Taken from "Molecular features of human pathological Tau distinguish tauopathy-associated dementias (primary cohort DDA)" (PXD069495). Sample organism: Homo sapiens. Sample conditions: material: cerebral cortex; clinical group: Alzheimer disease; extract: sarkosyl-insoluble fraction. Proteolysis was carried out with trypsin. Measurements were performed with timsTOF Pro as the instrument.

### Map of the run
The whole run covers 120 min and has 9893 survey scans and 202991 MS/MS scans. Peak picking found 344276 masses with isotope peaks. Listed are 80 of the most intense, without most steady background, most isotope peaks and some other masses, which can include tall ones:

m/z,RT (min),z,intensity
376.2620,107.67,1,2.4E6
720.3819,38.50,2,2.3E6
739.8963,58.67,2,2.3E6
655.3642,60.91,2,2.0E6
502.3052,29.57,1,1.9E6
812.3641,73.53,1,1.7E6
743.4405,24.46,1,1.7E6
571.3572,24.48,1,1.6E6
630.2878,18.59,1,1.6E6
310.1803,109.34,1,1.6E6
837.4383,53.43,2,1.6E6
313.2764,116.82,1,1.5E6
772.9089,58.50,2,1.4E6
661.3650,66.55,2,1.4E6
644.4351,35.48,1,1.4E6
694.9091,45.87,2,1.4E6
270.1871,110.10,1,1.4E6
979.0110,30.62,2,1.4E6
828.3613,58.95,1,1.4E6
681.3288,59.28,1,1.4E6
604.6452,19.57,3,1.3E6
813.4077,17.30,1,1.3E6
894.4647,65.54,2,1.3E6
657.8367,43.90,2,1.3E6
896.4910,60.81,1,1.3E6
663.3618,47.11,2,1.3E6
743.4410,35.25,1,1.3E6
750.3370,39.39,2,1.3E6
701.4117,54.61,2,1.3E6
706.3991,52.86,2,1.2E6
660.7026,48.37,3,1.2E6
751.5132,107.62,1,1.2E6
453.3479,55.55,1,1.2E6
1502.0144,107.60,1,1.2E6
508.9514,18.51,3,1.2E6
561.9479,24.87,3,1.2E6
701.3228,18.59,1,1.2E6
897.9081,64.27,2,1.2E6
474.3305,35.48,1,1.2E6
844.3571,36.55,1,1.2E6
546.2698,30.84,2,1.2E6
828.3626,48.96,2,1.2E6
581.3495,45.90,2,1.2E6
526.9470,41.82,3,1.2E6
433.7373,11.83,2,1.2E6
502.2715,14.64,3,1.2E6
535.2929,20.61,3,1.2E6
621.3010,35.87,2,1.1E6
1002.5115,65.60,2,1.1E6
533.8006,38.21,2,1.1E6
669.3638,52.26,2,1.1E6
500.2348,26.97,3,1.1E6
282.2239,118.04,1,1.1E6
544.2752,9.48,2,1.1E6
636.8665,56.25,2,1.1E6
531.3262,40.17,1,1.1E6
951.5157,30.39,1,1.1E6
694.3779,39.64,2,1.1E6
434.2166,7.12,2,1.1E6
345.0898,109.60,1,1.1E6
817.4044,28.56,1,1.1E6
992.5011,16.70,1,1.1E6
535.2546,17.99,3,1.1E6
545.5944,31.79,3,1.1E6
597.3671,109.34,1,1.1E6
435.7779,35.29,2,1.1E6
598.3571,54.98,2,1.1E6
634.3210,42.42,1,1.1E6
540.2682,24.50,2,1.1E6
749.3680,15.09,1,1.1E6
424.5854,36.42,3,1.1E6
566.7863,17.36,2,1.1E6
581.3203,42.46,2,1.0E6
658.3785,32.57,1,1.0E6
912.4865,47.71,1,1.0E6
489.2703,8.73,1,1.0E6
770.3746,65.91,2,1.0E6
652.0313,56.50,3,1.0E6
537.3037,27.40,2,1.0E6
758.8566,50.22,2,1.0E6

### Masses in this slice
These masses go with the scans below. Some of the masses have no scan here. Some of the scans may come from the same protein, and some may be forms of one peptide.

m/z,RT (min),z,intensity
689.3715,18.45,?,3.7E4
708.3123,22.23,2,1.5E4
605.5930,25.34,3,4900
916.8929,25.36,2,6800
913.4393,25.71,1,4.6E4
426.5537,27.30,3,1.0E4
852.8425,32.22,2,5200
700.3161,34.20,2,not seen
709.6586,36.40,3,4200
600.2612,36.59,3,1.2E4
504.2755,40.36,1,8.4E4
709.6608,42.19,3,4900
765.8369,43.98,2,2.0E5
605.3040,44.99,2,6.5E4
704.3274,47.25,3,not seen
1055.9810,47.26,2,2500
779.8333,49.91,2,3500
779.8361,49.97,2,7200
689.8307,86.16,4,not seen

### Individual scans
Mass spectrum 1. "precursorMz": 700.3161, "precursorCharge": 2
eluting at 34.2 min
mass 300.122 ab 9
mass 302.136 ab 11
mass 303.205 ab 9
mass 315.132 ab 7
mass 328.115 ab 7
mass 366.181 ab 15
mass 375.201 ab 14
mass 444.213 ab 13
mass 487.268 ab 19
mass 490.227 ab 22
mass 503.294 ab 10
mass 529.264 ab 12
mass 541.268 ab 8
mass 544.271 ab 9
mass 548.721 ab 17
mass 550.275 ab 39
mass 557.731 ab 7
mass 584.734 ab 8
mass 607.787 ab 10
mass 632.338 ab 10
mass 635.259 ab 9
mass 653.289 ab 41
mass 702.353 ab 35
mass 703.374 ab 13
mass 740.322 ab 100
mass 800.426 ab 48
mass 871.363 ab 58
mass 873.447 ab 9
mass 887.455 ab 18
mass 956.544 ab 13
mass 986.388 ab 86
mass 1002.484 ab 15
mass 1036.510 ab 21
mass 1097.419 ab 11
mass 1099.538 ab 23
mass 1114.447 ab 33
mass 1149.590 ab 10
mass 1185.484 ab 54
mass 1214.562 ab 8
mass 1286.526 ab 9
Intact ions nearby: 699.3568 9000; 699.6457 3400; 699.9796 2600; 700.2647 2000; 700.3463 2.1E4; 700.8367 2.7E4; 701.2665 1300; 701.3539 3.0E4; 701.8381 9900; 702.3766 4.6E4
Leading candidate: LTAQDMSYDEAR
Conf.: very high, 99%
Protein: Spectrin beta chain, non-erythrocytic 1 (SPTBN1, Q01082)
Explained peaks:
375.201  y3
490.227  y4
653.289  y5
740.322  y6
871.363  y7
986.388  y8
1114.447  y9
557.731  y9^2
1185.484  y10
1286.526  y11
529.264  b5
1097.419  y9-NH3
548.721  y9-H2O^2
584.734  y10-NH3^2
635.259  y11-NH3^2
315.132  int. AQD

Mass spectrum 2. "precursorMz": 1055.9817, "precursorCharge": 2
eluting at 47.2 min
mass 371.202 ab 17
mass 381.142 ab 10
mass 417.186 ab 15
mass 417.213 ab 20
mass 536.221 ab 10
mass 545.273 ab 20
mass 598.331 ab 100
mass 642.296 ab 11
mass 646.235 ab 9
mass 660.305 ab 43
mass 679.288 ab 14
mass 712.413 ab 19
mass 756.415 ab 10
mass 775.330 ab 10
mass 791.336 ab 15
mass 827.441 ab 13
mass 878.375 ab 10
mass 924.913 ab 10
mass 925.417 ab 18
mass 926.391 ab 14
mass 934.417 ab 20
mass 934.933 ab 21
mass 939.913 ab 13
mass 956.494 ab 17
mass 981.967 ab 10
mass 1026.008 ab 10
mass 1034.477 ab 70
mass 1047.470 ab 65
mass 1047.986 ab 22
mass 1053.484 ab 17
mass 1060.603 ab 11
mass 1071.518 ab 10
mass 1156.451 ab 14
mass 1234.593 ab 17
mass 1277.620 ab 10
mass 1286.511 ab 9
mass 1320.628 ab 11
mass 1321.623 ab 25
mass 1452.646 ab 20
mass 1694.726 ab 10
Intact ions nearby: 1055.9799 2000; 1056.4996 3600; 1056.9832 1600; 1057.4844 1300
Leading candidate: MLTAQDMSYDEAR(+0.98)NLHSK
Conf.: very low, 25%
Competing matches: MLTAQDMSYDEARN(+0.98)LHSK (very low, 10%)
Same sequence; the site is what is uncertain.
Protein: Spectrin beta chain, non-erythrocytic 1 (SPTBN1, Q01082), if the peptide is right
Explained peaks, taking the likeliest candidate:
371.202  y3
598.331  y5
1320.628  y11
1694.726  y14
417.213  b4
545.273  b5
660.305  b6
791.336  b7
878.375  b8
1156.451  b10
1053.484  y9-NH3
775.330  y13-NH3^2
924.913  y16-H2O^2
925.417  y16-NH3^2
642.296  b6-H2O
1047.470  p-NH3^2

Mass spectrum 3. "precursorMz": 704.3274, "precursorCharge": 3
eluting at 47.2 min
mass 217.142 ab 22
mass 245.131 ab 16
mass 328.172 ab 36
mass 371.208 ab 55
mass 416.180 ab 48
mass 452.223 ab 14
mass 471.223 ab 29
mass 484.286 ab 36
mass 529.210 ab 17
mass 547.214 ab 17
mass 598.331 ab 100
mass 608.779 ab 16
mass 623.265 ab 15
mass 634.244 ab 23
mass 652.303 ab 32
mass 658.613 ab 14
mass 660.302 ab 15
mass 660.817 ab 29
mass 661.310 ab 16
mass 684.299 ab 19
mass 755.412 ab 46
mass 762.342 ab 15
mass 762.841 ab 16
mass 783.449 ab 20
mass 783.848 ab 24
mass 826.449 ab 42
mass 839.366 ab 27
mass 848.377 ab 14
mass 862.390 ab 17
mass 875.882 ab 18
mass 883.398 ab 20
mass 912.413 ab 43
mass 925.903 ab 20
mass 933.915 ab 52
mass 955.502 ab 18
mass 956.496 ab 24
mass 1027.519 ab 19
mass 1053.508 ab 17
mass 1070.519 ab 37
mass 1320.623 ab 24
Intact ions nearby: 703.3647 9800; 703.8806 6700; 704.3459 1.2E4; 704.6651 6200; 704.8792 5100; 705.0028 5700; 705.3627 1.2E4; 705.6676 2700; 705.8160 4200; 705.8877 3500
Leading candidate: MLTAQDMSYDEAR(+0.98)NLHSK
Conf.: high, 90%
Protein: Spectrin beta chain, non-erythrocytic 1 (SPTBN1, Q01082)
Explained peaks:
371.208  y3
484.286  y4
598.331  y5
755.412  y6
826.449  y7
955.502  y8
1070.519  y9
1320.623  y11
660.817  y11^2
783.848  y13^2
883.398  y15^2
933.915  y16^2
245.131  b2
660.302  b6
1053.508  y9-NH3
608.779  y10-NH3^2
652.303  y11-NH3^2
839.366  y14-NH3^2
328.172  b3-H2O
416.180  int. TAQD
452.223  int. NLHS

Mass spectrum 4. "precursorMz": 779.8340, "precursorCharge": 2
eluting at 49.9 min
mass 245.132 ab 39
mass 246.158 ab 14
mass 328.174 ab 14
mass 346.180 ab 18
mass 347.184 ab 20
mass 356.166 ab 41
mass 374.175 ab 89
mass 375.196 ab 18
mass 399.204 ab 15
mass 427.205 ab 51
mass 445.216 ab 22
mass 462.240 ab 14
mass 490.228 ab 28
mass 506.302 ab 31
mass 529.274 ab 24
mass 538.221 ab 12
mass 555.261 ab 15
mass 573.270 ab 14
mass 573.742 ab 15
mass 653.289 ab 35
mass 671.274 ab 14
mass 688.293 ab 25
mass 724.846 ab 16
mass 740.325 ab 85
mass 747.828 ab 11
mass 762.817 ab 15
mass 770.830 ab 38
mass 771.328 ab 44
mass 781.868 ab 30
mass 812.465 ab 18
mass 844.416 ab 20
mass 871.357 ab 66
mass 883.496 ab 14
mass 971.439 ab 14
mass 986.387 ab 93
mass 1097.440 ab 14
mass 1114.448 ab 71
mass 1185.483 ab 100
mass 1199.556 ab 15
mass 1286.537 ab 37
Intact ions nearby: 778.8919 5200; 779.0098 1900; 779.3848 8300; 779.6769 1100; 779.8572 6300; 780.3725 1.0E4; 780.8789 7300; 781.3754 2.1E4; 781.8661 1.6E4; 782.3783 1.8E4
Compared with scan 1, the neutral mass is about 159.04 Da heavier. The peaks in common include scan 1's y4, y5, y6, y7, y8, y9, y10 and y11. Shifted by that mass: scan 1's b5 to 688.293 (b6 here).
Leading candidate: (+27.99)-MLTAQDMSYDEAR
Conf.: high, 90%
Protein: Spectrin beta chain, non-erythrocytic 1 (SPTBN1, Q01082)
Explained peaks:
246.158  y2
375.196  y3
490.228  y4
653.289  y5
740.325  y6
871.357  y7
986.387  y8
1114.448  y9
1185.483  y10
1286.537  y11
374.175  b3
445.216  b4
573.270  b5
688.293  b6
1097.440  y9-NH3
356.166  b3-H2O
427.205  b4-H2O
555.261  b5-H2O
671.274  b6-NH3
245.132  a2
346.180  a3
770.830  p-H2O^2
771.328  p-NH3^2

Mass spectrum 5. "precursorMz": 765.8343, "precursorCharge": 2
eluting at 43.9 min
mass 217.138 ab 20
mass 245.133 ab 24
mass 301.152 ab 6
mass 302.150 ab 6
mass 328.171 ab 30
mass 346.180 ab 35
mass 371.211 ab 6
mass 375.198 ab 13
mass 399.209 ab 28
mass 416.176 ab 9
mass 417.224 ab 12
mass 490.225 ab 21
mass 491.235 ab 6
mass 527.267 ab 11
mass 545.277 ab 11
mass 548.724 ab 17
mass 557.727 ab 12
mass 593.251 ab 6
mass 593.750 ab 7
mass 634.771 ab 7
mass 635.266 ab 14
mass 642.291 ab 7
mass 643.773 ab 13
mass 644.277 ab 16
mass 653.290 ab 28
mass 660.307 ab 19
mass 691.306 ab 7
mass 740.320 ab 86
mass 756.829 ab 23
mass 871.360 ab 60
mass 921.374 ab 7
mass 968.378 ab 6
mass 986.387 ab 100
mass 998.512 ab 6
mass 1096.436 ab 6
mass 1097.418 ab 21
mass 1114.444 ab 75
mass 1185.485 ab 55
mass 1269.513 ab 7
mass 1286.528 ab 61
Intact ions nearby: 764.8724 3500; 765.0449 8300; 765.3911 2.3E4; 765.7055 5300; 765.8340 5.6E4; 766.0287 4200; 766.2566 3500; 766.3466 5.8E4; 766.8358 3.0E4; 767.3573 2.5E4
Against scan 4, the neutral mass is about 28.00 Da lighter. Shared peaks include scan 4's y4, y5, y6, y7, y8, y9, y10 and y11. Shifted by that mass: scan 4's b3 to 346.180, b4 to 417.224, b5 to 545.277, b6 to 660.307.
Leading candidate: MLTAQDMSYDEAR
Conf.: very high, 99%
Protein: Spectrin beta chain, non-erythrocytic 1 (SPTBN1, Q01082)
Explained peaks:
375.198  y3
490.225  y4
653.290  y5
740.320  y6
871.360  y7
986.387  y8
1114.444  y9
557.727  y9^2
1185.485  y10
593.251  y10^2
1286.528  y11
643.773  y11^2
245.133  b2
346.180  b3
417.224  b4
545.277  b5
660.307  b6
968.378  y8-H2O
1096.436  y9-H2O
1097.418  y9-NH3
548.724  y9-H2O^2
1269.513  y11-NH3
634.771  y11-H2O^2
691.306  y12-H2O^2
328.171  b3-H2O
399.209  b4-H2O
527.267  b5-H2O
642.291  b6-H2O
217.138  a2
756.829  p-H2O^2
301.152  int. TAQ
416.176  int. TAQD
593.750  y10^2 13C
644.277  y11^2 13C

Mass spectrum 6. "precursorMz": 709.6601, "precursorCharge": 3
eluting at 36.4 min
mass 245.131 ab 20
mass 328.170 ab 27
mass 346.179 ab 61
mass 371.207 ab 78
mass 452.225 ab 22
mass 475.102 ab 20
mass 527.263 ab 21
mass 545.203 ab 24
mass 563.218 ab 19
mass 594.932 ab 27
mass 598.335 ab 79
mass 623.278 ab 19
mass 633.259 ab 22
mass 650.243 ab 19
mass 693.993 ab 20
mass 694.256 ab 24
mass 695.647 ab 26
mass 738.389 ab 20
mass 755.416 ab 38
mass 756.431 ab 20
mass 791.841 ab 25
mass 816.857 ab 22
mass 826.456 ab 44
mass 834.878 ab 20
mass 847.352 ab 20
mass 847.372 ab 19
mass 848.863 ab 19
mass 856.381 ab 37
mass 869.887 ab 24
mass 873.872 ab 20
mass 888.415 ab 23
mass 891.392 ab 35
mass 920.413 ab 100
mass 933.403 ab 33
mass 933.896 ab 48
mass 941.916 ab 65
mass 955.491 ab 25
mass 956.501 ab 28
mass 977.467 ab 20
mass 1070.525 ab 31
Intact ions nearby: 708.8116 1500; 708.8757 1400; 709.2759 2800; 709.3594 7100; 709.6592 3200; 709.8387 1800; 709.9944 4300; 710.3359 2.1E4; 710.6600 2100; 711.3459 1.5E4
Against scan 3, this peptide measures about 16.00 Da heavier. The peaks in common include scan 3's b2, y3, y5, y6, y7, y8 and y9. Shifted by that mass, divided by the ion's charge: that scan's y13^2 to 791.841, y15^2 to 891.392, y16^2 to 941.916.
Leading candidate: MLTAQDM(+15.99)SYDEAR(+0.98)NLHSK
Conf.: high, 90%
Protein: Spectrin beta chain, non-erythrocytic 1 (SPTBN1, Q01082)
Explained peaks:
371.207  y3
598.335  y5
755.416  y6
826.456  y7
955.491  y8
1070.525  y9
791.841  y13^2
891.392  y15^2
941.916  y16^2
245.131  b2
346.179  b3
738.389  y6-NH3
847.352  y14-NH3^2
933.403  y16-NH3^2
328.170  b3-H2O
527.263  b5-H2O
869.887  b15-H2O^2
452.225  int. NLHS
956.501  y8 13C

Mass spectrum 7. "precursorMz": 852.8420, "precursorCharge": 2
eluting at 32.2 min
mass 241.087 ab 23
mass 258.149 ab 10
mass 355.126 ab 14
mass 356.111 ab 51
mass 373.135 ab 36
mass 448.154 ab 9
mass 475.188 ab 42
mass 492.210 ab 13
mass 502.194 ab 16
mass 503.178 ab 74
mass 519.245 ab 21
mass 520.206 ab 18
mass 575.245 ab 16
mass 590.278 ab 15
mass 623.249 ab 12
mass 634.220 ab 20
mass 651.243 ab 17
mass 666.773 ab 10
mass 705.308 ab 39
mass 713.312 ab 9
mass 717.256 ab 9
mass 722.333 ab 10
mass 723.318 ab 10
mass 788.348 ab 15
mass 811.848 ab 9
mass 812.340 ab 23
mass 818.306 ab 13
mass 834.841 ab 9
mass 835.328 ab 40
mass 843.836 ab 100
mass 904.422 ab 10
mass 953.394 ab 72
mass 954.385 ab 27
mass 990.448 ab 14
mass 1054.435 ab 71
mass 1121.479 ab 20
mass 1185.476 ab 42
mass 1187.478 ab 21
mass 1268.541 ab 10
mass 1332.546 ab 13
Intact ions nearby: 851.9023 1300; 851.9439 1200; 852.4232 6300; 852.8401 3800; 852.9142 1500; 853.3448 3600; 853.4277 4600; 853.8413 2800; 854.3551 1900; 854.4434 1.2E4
Leading candidate: QEDFMTTM(+15.99)DANEEK
Conf.: very high, 99%
Protein: Spectrin beta chain, non-erythrocytic 1 (SPTBN1, Q01082)
Explained peaks:
519.245  y4
590.278  y5
705.308  y6
953.394  y8
1054.435  y9
1185.476  y10
1332.546  y11
666.773  y11^2
373.135  b3
520.206  b4
651.243  b5
1121.479  y10-CH4SO
1268.541  y11-CH4SO
355.126  b3-H2O
356.111  b3-NH3
502.194  b4-H2O
503.178  b4-NH3
634.220  b5-NH3
835.328  b7-H2O
492.210  a4
623.249  a5
843.836  p-H2O^2

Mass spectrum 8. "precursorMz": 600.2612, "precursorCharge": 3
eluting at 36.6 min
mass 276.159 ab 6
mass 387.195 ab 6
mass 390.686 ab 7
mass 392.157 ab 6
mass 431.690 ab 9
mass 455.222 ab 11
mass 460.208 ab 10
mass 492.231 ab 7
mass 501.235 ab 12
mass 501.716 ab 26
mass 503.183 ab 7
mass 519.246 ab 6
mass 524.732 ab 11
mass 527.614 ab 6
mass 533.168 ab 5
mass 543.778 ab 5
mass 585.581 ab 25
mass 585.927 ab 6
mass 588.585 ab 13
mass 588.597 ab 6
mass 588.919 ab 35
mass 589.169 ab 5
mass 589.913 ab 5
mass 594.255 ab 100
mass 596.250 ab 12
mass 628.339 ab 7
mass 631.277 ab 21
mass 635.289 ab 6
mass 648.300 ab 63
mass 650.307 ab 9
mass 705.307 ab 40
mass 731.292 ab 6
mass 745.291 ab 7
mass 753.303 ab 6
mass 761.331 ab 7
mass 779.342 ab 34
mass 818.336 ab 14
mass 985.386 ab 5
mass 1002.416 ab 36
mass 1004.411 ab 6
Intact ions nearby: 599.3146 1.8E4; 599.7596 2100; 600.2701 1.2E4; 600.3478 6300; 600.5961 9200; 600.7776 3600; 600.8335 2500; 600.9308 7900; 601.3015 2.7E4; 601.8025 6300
Leading candidate: KQEDFMT(-18.01)TMDANEEK
Conf.: low, 40%
Competing matches: KQEDFMTT(-18.01)MDANEEK (very low, 25%)
Same sequence; the site is what is uncertain.
Protein: Spectrin beta chain, non-erythrocytic 1 (SPTBN1, Q01082), if the peptide is right
Explained peaks, taking the likeliest candidate:
276.159  y2
519.246  y4
705.307  y6
501.235  b4
648.300  b5
779.342  b6
431.690  b7^2
387.195  y3-H2O
818.336  y7-H2O
1002.416  y9-H2O
501.716  y9-H2O^2
631.277  b5-NH3
761.331  b6-H2O
596.250  b10-H2O^2
753.303  b13-H2O^2
594.255  p-H2O^3

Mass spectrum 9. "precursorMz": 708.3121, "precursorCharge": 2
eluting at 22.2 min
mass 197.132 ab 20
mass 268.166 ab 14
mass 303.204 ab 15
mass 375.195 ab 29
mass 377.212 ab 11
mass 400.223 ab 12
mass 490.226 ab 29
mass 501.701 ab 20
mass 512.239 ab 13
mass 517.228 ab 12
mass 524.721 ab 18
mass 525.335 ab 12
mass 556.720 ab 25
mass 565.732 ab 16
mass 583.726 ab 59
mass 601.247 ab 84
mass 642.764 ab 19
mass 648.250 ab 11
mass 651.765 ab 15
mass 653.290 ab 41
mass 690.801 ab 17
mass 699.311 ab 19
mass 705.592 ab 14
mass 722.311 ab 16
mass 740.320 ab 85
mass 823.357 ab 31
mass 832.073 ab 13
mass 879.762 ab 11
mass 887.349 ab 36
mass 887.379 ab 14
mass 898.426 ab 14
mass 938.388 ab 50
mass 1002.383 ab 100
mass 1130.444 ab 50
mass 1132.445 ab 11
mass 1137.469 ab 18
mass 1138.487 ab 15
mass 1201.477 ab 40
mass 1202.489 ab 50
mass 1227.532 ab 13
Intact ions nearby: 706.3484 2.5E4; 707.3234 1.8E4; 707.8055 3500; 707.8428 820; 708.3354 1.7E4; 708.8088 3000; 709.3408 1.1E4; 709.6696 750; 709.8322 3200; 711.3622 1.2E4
Against scan 1, this peptide measures about 15.99 Da heavier. Recurring here: that scan's y3, y4, y5 and y6. Shifted by that mass, divided by the ion's charge: scan 1's y7 to 887.349, y8 to 1002.383, y9 to 1130.444, y9^2 to 565.732, y10 to 1201.477.
Leading candidate: LTAQDM(+15.99)SYDEAR
Conf.: very high, 99%
Protein: Spectrin beta chain, non-erythrocytic 1 (SPTBN1, Q01082)
Explained peaks:
375.195  y3
490.226  y4
653.290  y5
740.320  y6
887.349  y7
1002.383  y8
501.701  y8^2
1130.444  y9
565.732  y9^2
1201.477  y10
601.247  y10^2
651.765  y11^2
722.311  y6-H2O
823.357  y7-CH4SO
938.388  y8-CH4SO
556.720  y9-H2O^2
642.764  y11-H2O^2
197.132  b2-H2O
268.166  b3-H2O
512.239  b5-NH3
699.311  p-H2O^2
1202.489  y10 13C

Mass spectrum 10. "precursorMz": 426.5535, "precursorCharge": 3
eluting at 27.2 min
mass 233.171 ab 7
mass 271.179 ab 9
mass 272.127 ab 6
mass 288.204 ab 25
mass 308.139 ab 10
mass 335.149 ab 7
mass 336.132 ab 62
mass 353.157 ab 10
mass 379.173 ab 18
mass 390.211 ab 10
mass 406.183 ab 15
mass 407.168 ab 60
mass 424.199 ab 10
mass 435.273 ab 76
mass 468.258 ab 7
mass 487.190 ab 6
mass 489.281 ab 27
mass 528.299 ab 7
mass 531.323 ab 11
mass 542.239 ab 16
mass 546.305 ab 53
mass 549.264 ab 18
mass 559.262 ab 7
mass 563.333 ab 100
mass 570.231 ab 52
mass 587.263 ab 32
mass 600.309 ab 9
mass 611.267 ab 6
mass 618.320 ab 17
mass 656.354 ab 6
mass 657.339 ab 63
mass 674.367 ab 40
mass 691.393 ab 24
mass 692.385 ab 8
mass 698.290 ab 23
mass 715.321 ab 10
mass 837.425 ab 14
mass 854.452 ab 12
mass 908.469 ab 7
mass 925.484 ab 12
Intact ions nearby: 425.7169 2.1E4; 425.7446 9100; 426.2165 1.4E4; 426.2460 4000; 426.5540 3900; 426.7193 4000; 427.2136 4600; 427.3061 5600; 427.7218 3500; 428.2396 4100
Leading candidate: QSHAYQQFLR
Conf.: very high, 99%
Protein: Spectrin beta chain, non-erythrocytic 1 (SPTBN1, Q01082)
Explained peaks:
288.204  y2
435.273  y3
563.333  y4
691.393  y5
854.452  y6
925.484  y7
353.157  b3
424.199  b4
587.263  b5
715.321  b6
271.179  y2-NH3
546.305  y4-NH3
674.367  y5-NH3
837.425  y6-NH3
908.469  y7-NH3
335.149  b3-H2O
336.132  b3-NH3
406.183  b4-H2O
407.168  b4-NH3
570.231  b5-NH3
698.290  b6-NH3
559.262  a5

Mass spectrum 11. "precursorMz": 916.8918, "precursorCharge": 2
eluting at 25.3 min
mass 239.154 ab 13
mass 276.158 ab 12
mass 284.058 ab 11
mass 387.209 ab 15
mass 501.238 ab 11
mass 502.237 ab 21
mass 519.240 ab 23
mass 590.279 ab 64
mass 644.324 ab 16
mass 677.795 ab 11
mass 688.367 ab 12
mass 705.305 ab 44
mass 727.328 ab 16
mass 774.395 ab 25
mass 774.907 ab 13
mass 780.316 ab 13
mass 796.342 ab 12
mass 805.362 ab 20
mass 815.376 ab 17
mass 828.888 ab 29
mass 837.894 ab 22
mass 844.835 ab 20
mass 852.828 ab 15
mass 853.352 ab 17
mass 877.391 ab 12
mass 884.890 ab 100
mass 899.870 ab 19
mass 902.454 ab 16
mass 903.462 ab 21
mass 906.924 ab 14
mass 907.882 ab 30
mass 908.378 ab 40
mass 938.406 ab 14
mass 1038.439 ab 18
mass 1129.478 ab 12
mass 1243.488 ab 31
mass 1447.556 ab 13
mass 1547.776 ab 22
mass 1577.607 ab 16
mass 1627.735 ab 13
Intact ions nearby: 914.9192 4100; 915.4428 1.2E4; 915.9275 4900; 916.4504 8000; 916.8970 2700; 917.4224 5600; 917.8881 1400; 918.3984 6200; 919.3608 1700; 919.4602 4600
Against scan 7, the neutral mass is about 128.10 Da heavier. The peaks in common include scan 7's y4, y5 and y6. Shifted by that mass: that scan's b3 to 501.238 (b4 here).
Leading candidate: KQEDFM(+15.99)TTMDANEEK
Conf.: very high, 99%
Protein: Spectrin beta chain, non-erythrocytic 1 (SPTBN1, Q01082)
Explained peaks:
276.158  y2
519.240  y4
590.279  y5
705.305  y6
1038.439  y9
1447.556  y12
852.828  y14^2
501.238  b4
1243.488  b10
239.154  b2-H2O
884.890  p-CH4SO^2
907.882  p-H2O^2
908.378  p-NH3^2

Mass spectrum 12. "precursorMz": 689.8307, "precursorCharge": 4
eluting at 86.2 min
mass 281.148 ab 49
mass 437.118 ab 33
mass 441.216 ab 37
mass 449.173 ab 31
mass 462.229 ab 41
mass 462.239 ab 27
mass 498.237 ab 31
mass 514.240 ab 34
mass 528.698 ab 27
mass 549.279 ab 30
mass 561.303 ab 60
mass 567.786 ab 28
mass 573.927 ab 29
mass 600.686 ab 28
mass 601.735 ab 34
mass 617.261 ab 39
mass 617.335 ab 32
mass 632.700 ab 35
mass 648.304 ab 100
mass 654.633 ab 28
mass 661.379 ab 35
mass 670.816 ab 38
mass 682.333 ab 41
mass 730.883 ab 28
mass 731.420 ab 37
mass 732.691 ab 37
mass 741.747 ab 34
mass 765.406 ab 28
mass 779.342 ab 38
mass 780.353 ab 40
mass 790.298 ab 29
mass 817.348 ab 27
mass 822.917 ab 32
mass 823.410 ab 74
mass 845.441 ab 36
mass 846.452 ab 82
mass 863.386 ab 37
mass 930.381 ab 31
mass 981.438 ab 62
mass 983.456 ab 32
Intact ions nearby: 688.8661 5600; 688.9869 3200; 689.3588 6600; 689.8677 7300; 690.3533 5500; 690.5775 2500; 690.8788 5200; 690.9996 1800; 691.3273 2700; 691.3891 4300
Leading candidate: KQEDFMTTMDANEEKINAVVETGR
Conf.: high, 90%
Protein: Spectrin beta chain, non-erythrocytic 1 (SPTBN1, Q01082)
Explained peaks:
462.229  y4
561.303  y5
281.148  y5^2
845.441  y8
765.406  y14^2
822.917  y15^2
648.304  b5
779.342  b6
981.438  b8
449.173  int. TTMD

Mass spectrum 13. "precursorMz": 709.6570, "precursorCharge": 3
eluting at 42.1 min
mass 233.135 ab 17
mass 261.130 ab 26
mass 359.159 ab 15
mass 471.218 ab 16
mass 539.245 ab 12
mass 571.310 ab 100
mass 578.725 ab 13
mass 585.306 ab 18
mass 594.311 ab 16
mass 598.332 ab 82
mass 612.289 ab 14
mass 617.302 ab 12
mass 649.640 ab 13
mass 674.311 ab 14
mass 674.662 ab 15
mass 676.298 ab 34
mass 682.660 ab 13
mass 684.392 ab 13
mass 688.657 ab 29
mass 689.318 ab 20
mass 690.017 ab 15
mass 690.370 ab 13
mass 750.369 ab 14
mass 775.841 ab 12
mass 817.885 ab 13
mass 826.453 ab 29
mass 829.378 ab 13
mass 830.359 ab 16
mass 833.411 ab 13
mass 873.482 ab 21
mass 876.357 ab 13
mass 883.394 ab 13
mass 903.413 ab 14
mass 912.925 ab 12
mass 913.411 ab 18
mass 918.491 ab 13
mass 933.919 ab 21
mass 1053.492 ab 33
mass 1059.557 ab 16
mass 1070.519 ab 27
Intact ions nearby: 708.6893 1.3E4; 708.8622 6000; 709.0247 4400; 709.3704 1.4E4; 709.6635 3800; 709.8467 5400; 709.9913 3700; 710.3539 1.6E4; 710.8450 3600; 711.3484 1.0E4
Leading candidate: M(+15.99)LTAQDMSYDEAR(+0.98)NLHSK
Conf.: very low, 30%
Competing matches: M(+15.99)LTAQDMSYDEARN(+0.98)LHSK (very low, 10%)
Same sequence; the site is what is uncertain.
Protein: Spectrin beta chain, non-erythrocytic 1 (SPTBN1, Q01082), if the peptide is right
Explained peaks, taking the likeliest candidate:
598.332  y5
826.453  y7
1070.519  y9
617.302  y10^2
883.394  y15^2
933.919  y16^2
261.130  b2
676.298  b6
1053.492  y9-NH3
876.357  b8-H2O
233.135  a2

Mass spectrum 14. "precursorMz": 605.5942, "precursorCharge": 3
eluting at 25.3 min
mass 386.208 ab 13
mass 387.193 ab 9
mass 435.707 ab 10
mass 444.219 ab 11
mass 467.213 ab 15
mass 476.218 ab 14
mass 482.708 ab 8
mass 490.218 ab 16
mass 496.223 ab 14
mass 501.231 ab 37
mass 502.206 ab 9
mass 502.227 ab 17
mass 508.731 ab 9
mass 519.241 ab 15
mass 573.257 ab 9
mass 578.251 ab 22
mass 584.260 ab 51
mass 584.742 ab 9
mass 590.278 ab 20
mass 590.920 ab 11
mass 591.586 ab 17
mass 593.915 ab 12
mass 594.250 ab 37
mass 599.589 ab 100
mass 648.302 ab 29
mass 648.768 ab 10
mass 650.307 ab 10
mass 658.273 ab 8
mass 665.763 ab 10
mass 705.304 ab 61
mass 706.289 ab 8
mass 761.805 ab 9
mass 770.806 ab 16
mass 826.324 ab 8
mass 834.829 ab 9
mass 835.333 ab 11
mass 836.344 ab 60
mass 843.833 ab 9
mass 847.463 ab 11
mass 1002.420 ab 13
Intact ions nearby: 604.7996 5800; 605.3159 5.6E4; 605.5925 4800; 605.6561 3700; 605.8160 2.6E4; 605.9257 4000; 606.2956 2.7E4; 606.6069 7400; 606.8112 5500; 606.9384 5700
Leading candidate: KQEDFM(+15.99)T(-18.01)TMDANEEK
Conf.: low, 45%
Competing matches: KQEDFM(+15.99)TT(-18.01)MDANEEK (low, 45%)
Same sequence; the site is what is uncertain.
Protein: Spectrin beta chain, non-erythrocytic 1 (SPTBN1, Q01082)
Explained peaks, taking the likeliest candidate:
519.241  y4
590.278  y5
705.304  y6
836.344  y7
843.833  y14^2
386.208  b3
501.231  b4
648.302  b5
490.218  b8^2
648.768  b11^2
834.829  b14^2
387.193  y3-H2O
502.206  y4-NH3
573.257  y5-NH3
1002.420  y9-H2O
706.289  y12-H2O^2
770.806  y13-H2O^2
835.333  y14-NH3^2
761.805  b13-NH3^2
826.324  b14-NH3^2
584.260  p-CH4SO^3
599.589  p-H2O^3

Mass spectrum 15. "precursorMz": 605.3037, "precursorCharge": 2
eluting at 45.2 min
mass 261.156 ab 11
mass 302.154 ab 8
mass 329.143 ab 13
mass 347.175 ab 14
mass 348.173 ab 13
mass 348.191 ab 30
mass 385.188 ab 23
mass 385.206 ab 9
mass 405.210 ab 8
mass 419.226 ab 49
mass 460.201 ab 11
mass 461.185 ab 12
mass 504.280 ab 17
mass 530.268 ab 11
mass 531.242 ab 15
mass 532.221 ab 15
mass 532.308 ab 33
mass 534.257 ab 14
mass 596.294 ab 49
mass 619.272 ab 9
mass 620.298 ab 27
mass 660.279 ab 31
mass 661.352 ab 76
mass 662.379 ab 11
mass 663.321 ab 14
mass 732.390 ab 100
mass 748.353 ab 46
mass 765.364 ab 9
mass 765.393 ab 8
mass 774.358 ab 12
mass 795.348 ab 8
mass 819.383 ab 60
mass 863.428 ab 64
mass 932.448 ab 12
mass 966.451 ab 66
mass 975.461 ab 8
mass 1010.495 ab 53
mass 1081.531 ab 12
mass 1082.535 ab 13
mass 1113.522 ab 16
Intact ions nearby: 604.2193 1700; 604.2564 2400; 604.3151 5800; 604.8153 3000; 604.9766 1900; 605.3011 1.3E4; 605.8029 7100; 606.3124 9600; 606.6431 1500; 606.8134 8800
Leading candidate: QAFMAELASNK
Conf.: very high, 99%
Protein: Spectrin beta chain, non-erythrocytic 1 (SPTBN1, Q01082)
Explained peaks:
261.156  y2
348.191  y3
419.226  y4
532.308  y5
661.352  y6
732.390  y7
863.428  y8
1010.495  y9
1081.531  y10
347.175  b3
460.201  b4-H2O
461.185  b4-NH3
531.242  b5-H2O
532.221  b5-NH3
660.279  b6-H2O
774.358  b7-NH3
596.294  p-H2O^2
385.206  int. AELA
1082.535  y10 13C

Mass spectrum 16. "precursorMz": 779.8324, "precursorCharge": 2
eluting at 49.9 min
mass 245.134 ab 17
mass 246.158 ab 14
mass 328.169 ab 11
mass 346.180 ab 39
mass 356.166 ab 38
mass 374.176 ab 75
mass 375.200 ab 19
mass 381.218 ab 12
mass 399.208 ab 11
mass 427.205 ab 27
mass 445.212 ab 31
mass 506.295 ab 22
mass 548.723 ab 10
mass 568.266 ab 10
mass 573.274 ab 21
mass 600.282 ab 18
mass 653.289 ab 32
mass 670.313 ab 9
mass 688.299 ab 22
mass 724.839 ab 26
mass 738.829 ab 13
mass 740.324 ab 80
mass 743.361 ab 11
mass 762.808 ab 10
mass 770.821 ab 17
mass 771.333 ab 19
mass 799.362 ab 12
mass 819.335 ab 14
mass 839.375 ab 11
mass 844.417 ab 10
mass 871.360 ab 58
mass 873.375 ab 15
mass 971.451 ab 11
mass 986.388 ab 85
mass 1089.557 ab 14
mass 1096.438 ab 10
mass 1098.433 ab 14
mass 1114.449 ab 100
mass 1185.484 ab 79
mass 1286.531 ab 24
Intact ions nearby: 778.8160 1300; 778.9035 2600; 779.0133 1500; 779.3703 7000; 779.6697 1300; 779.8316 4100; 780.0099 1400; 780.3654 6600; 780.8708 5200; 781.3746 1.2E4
Same precursor as scan 4 and at about the same time. Recurring here: scan 4's y3, y5, y6, y7, y8, y9, y10 and y11.
Leading candidate: (+27.99)-MLTAQDMSYDEAR
Conf.: high, 90%
Protein: Spectrin beta chain, non-erythrocytic 1 (SPTBN1, Q01082)
Explained peaks:
246.158  y2
375.200  y3
653.289  y5
740.324  y6
871.360  y7
986.388  y8
1114.449  y9
1185.484  y10
1286.531  y11
374.176  b3
445.212  b4
573.274  b5
688.299  b6
819.335  b7
1096.438  y9-H2O
548.723  y9-H2O^2
356.166  b3-H2O
427.205  b4-H2O
245.134  a2
346.180  a3
770.821  p-H2O^2

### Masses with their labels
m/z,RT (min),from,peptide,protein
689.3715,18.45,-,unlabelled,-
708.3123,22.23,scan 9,LTAQDM(+15.99)SYDEAR,SPTBN1
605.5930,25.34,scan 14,KQEDFM(+15.99)T(-18.01)TMDANEEK (site uncertain),SPTBN1
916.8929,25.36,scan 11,KQEDFM(+15.99)TTMDANEEK,SPTBN1
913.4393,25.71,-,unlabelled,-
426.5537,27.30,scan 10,QSHAYQQFLR,SPTBN1
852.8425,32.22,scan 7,QEDFMTTM(+15.99)DANEEK,SPTBN1
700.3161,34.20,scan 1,LTAQDMSYDEAR,SPTBN1
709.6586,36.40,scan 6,MLTAQDM(+15.99)SYDEAR(+0.98)NLHSK,SPTBN1
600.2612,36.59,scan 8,KQEDFMT(-18.01)TMDANEEK (only a guess),"SPTBN1, if the peptide is right"
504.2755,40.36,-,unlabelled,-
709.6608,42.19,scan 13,M(+15.99)LTAQDMSYDEAR(+0.98)NLHSK (only a guess),"SPTBN1, if the peptide is right"
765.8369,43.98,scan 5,MLTAQDMSYDEAR,SPTBN1
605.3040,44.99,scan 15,QAFMAELASNK,SPTBN1
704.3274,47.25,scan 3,MLTAQDMSYDEAR(+0.98)NLHSK,SPTBN1
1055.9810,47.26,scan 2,MLTAQDMSYDEAR(+0.98)NLHSK (only a guess),"SPTBN1, if the peptide is right"
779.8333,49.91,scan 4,(+27.99)-MLTAQDMSYDEAR,SPTBN1
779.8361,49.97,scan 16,(+27.99)-MLTAQDMSYDEAR,SPTBN1
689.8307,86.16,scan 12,KQEDFMTTMDANEEKINAVVETGR,SPTBN1

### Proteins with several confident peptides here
- Scans 1, 3, 4, 5, 6, 7, 9, 10, 11, 12, 14, 15 and 16: 8 peptides of Spectrin beta chain, non-erythrocytic 1 (SPTBN1, Q01082). These scans cover residues 1167-1176, 1210-1233, 1295-1312 and 1317-1327 of its 2364 residues. Scans 2, 8 and 13 may belong here too.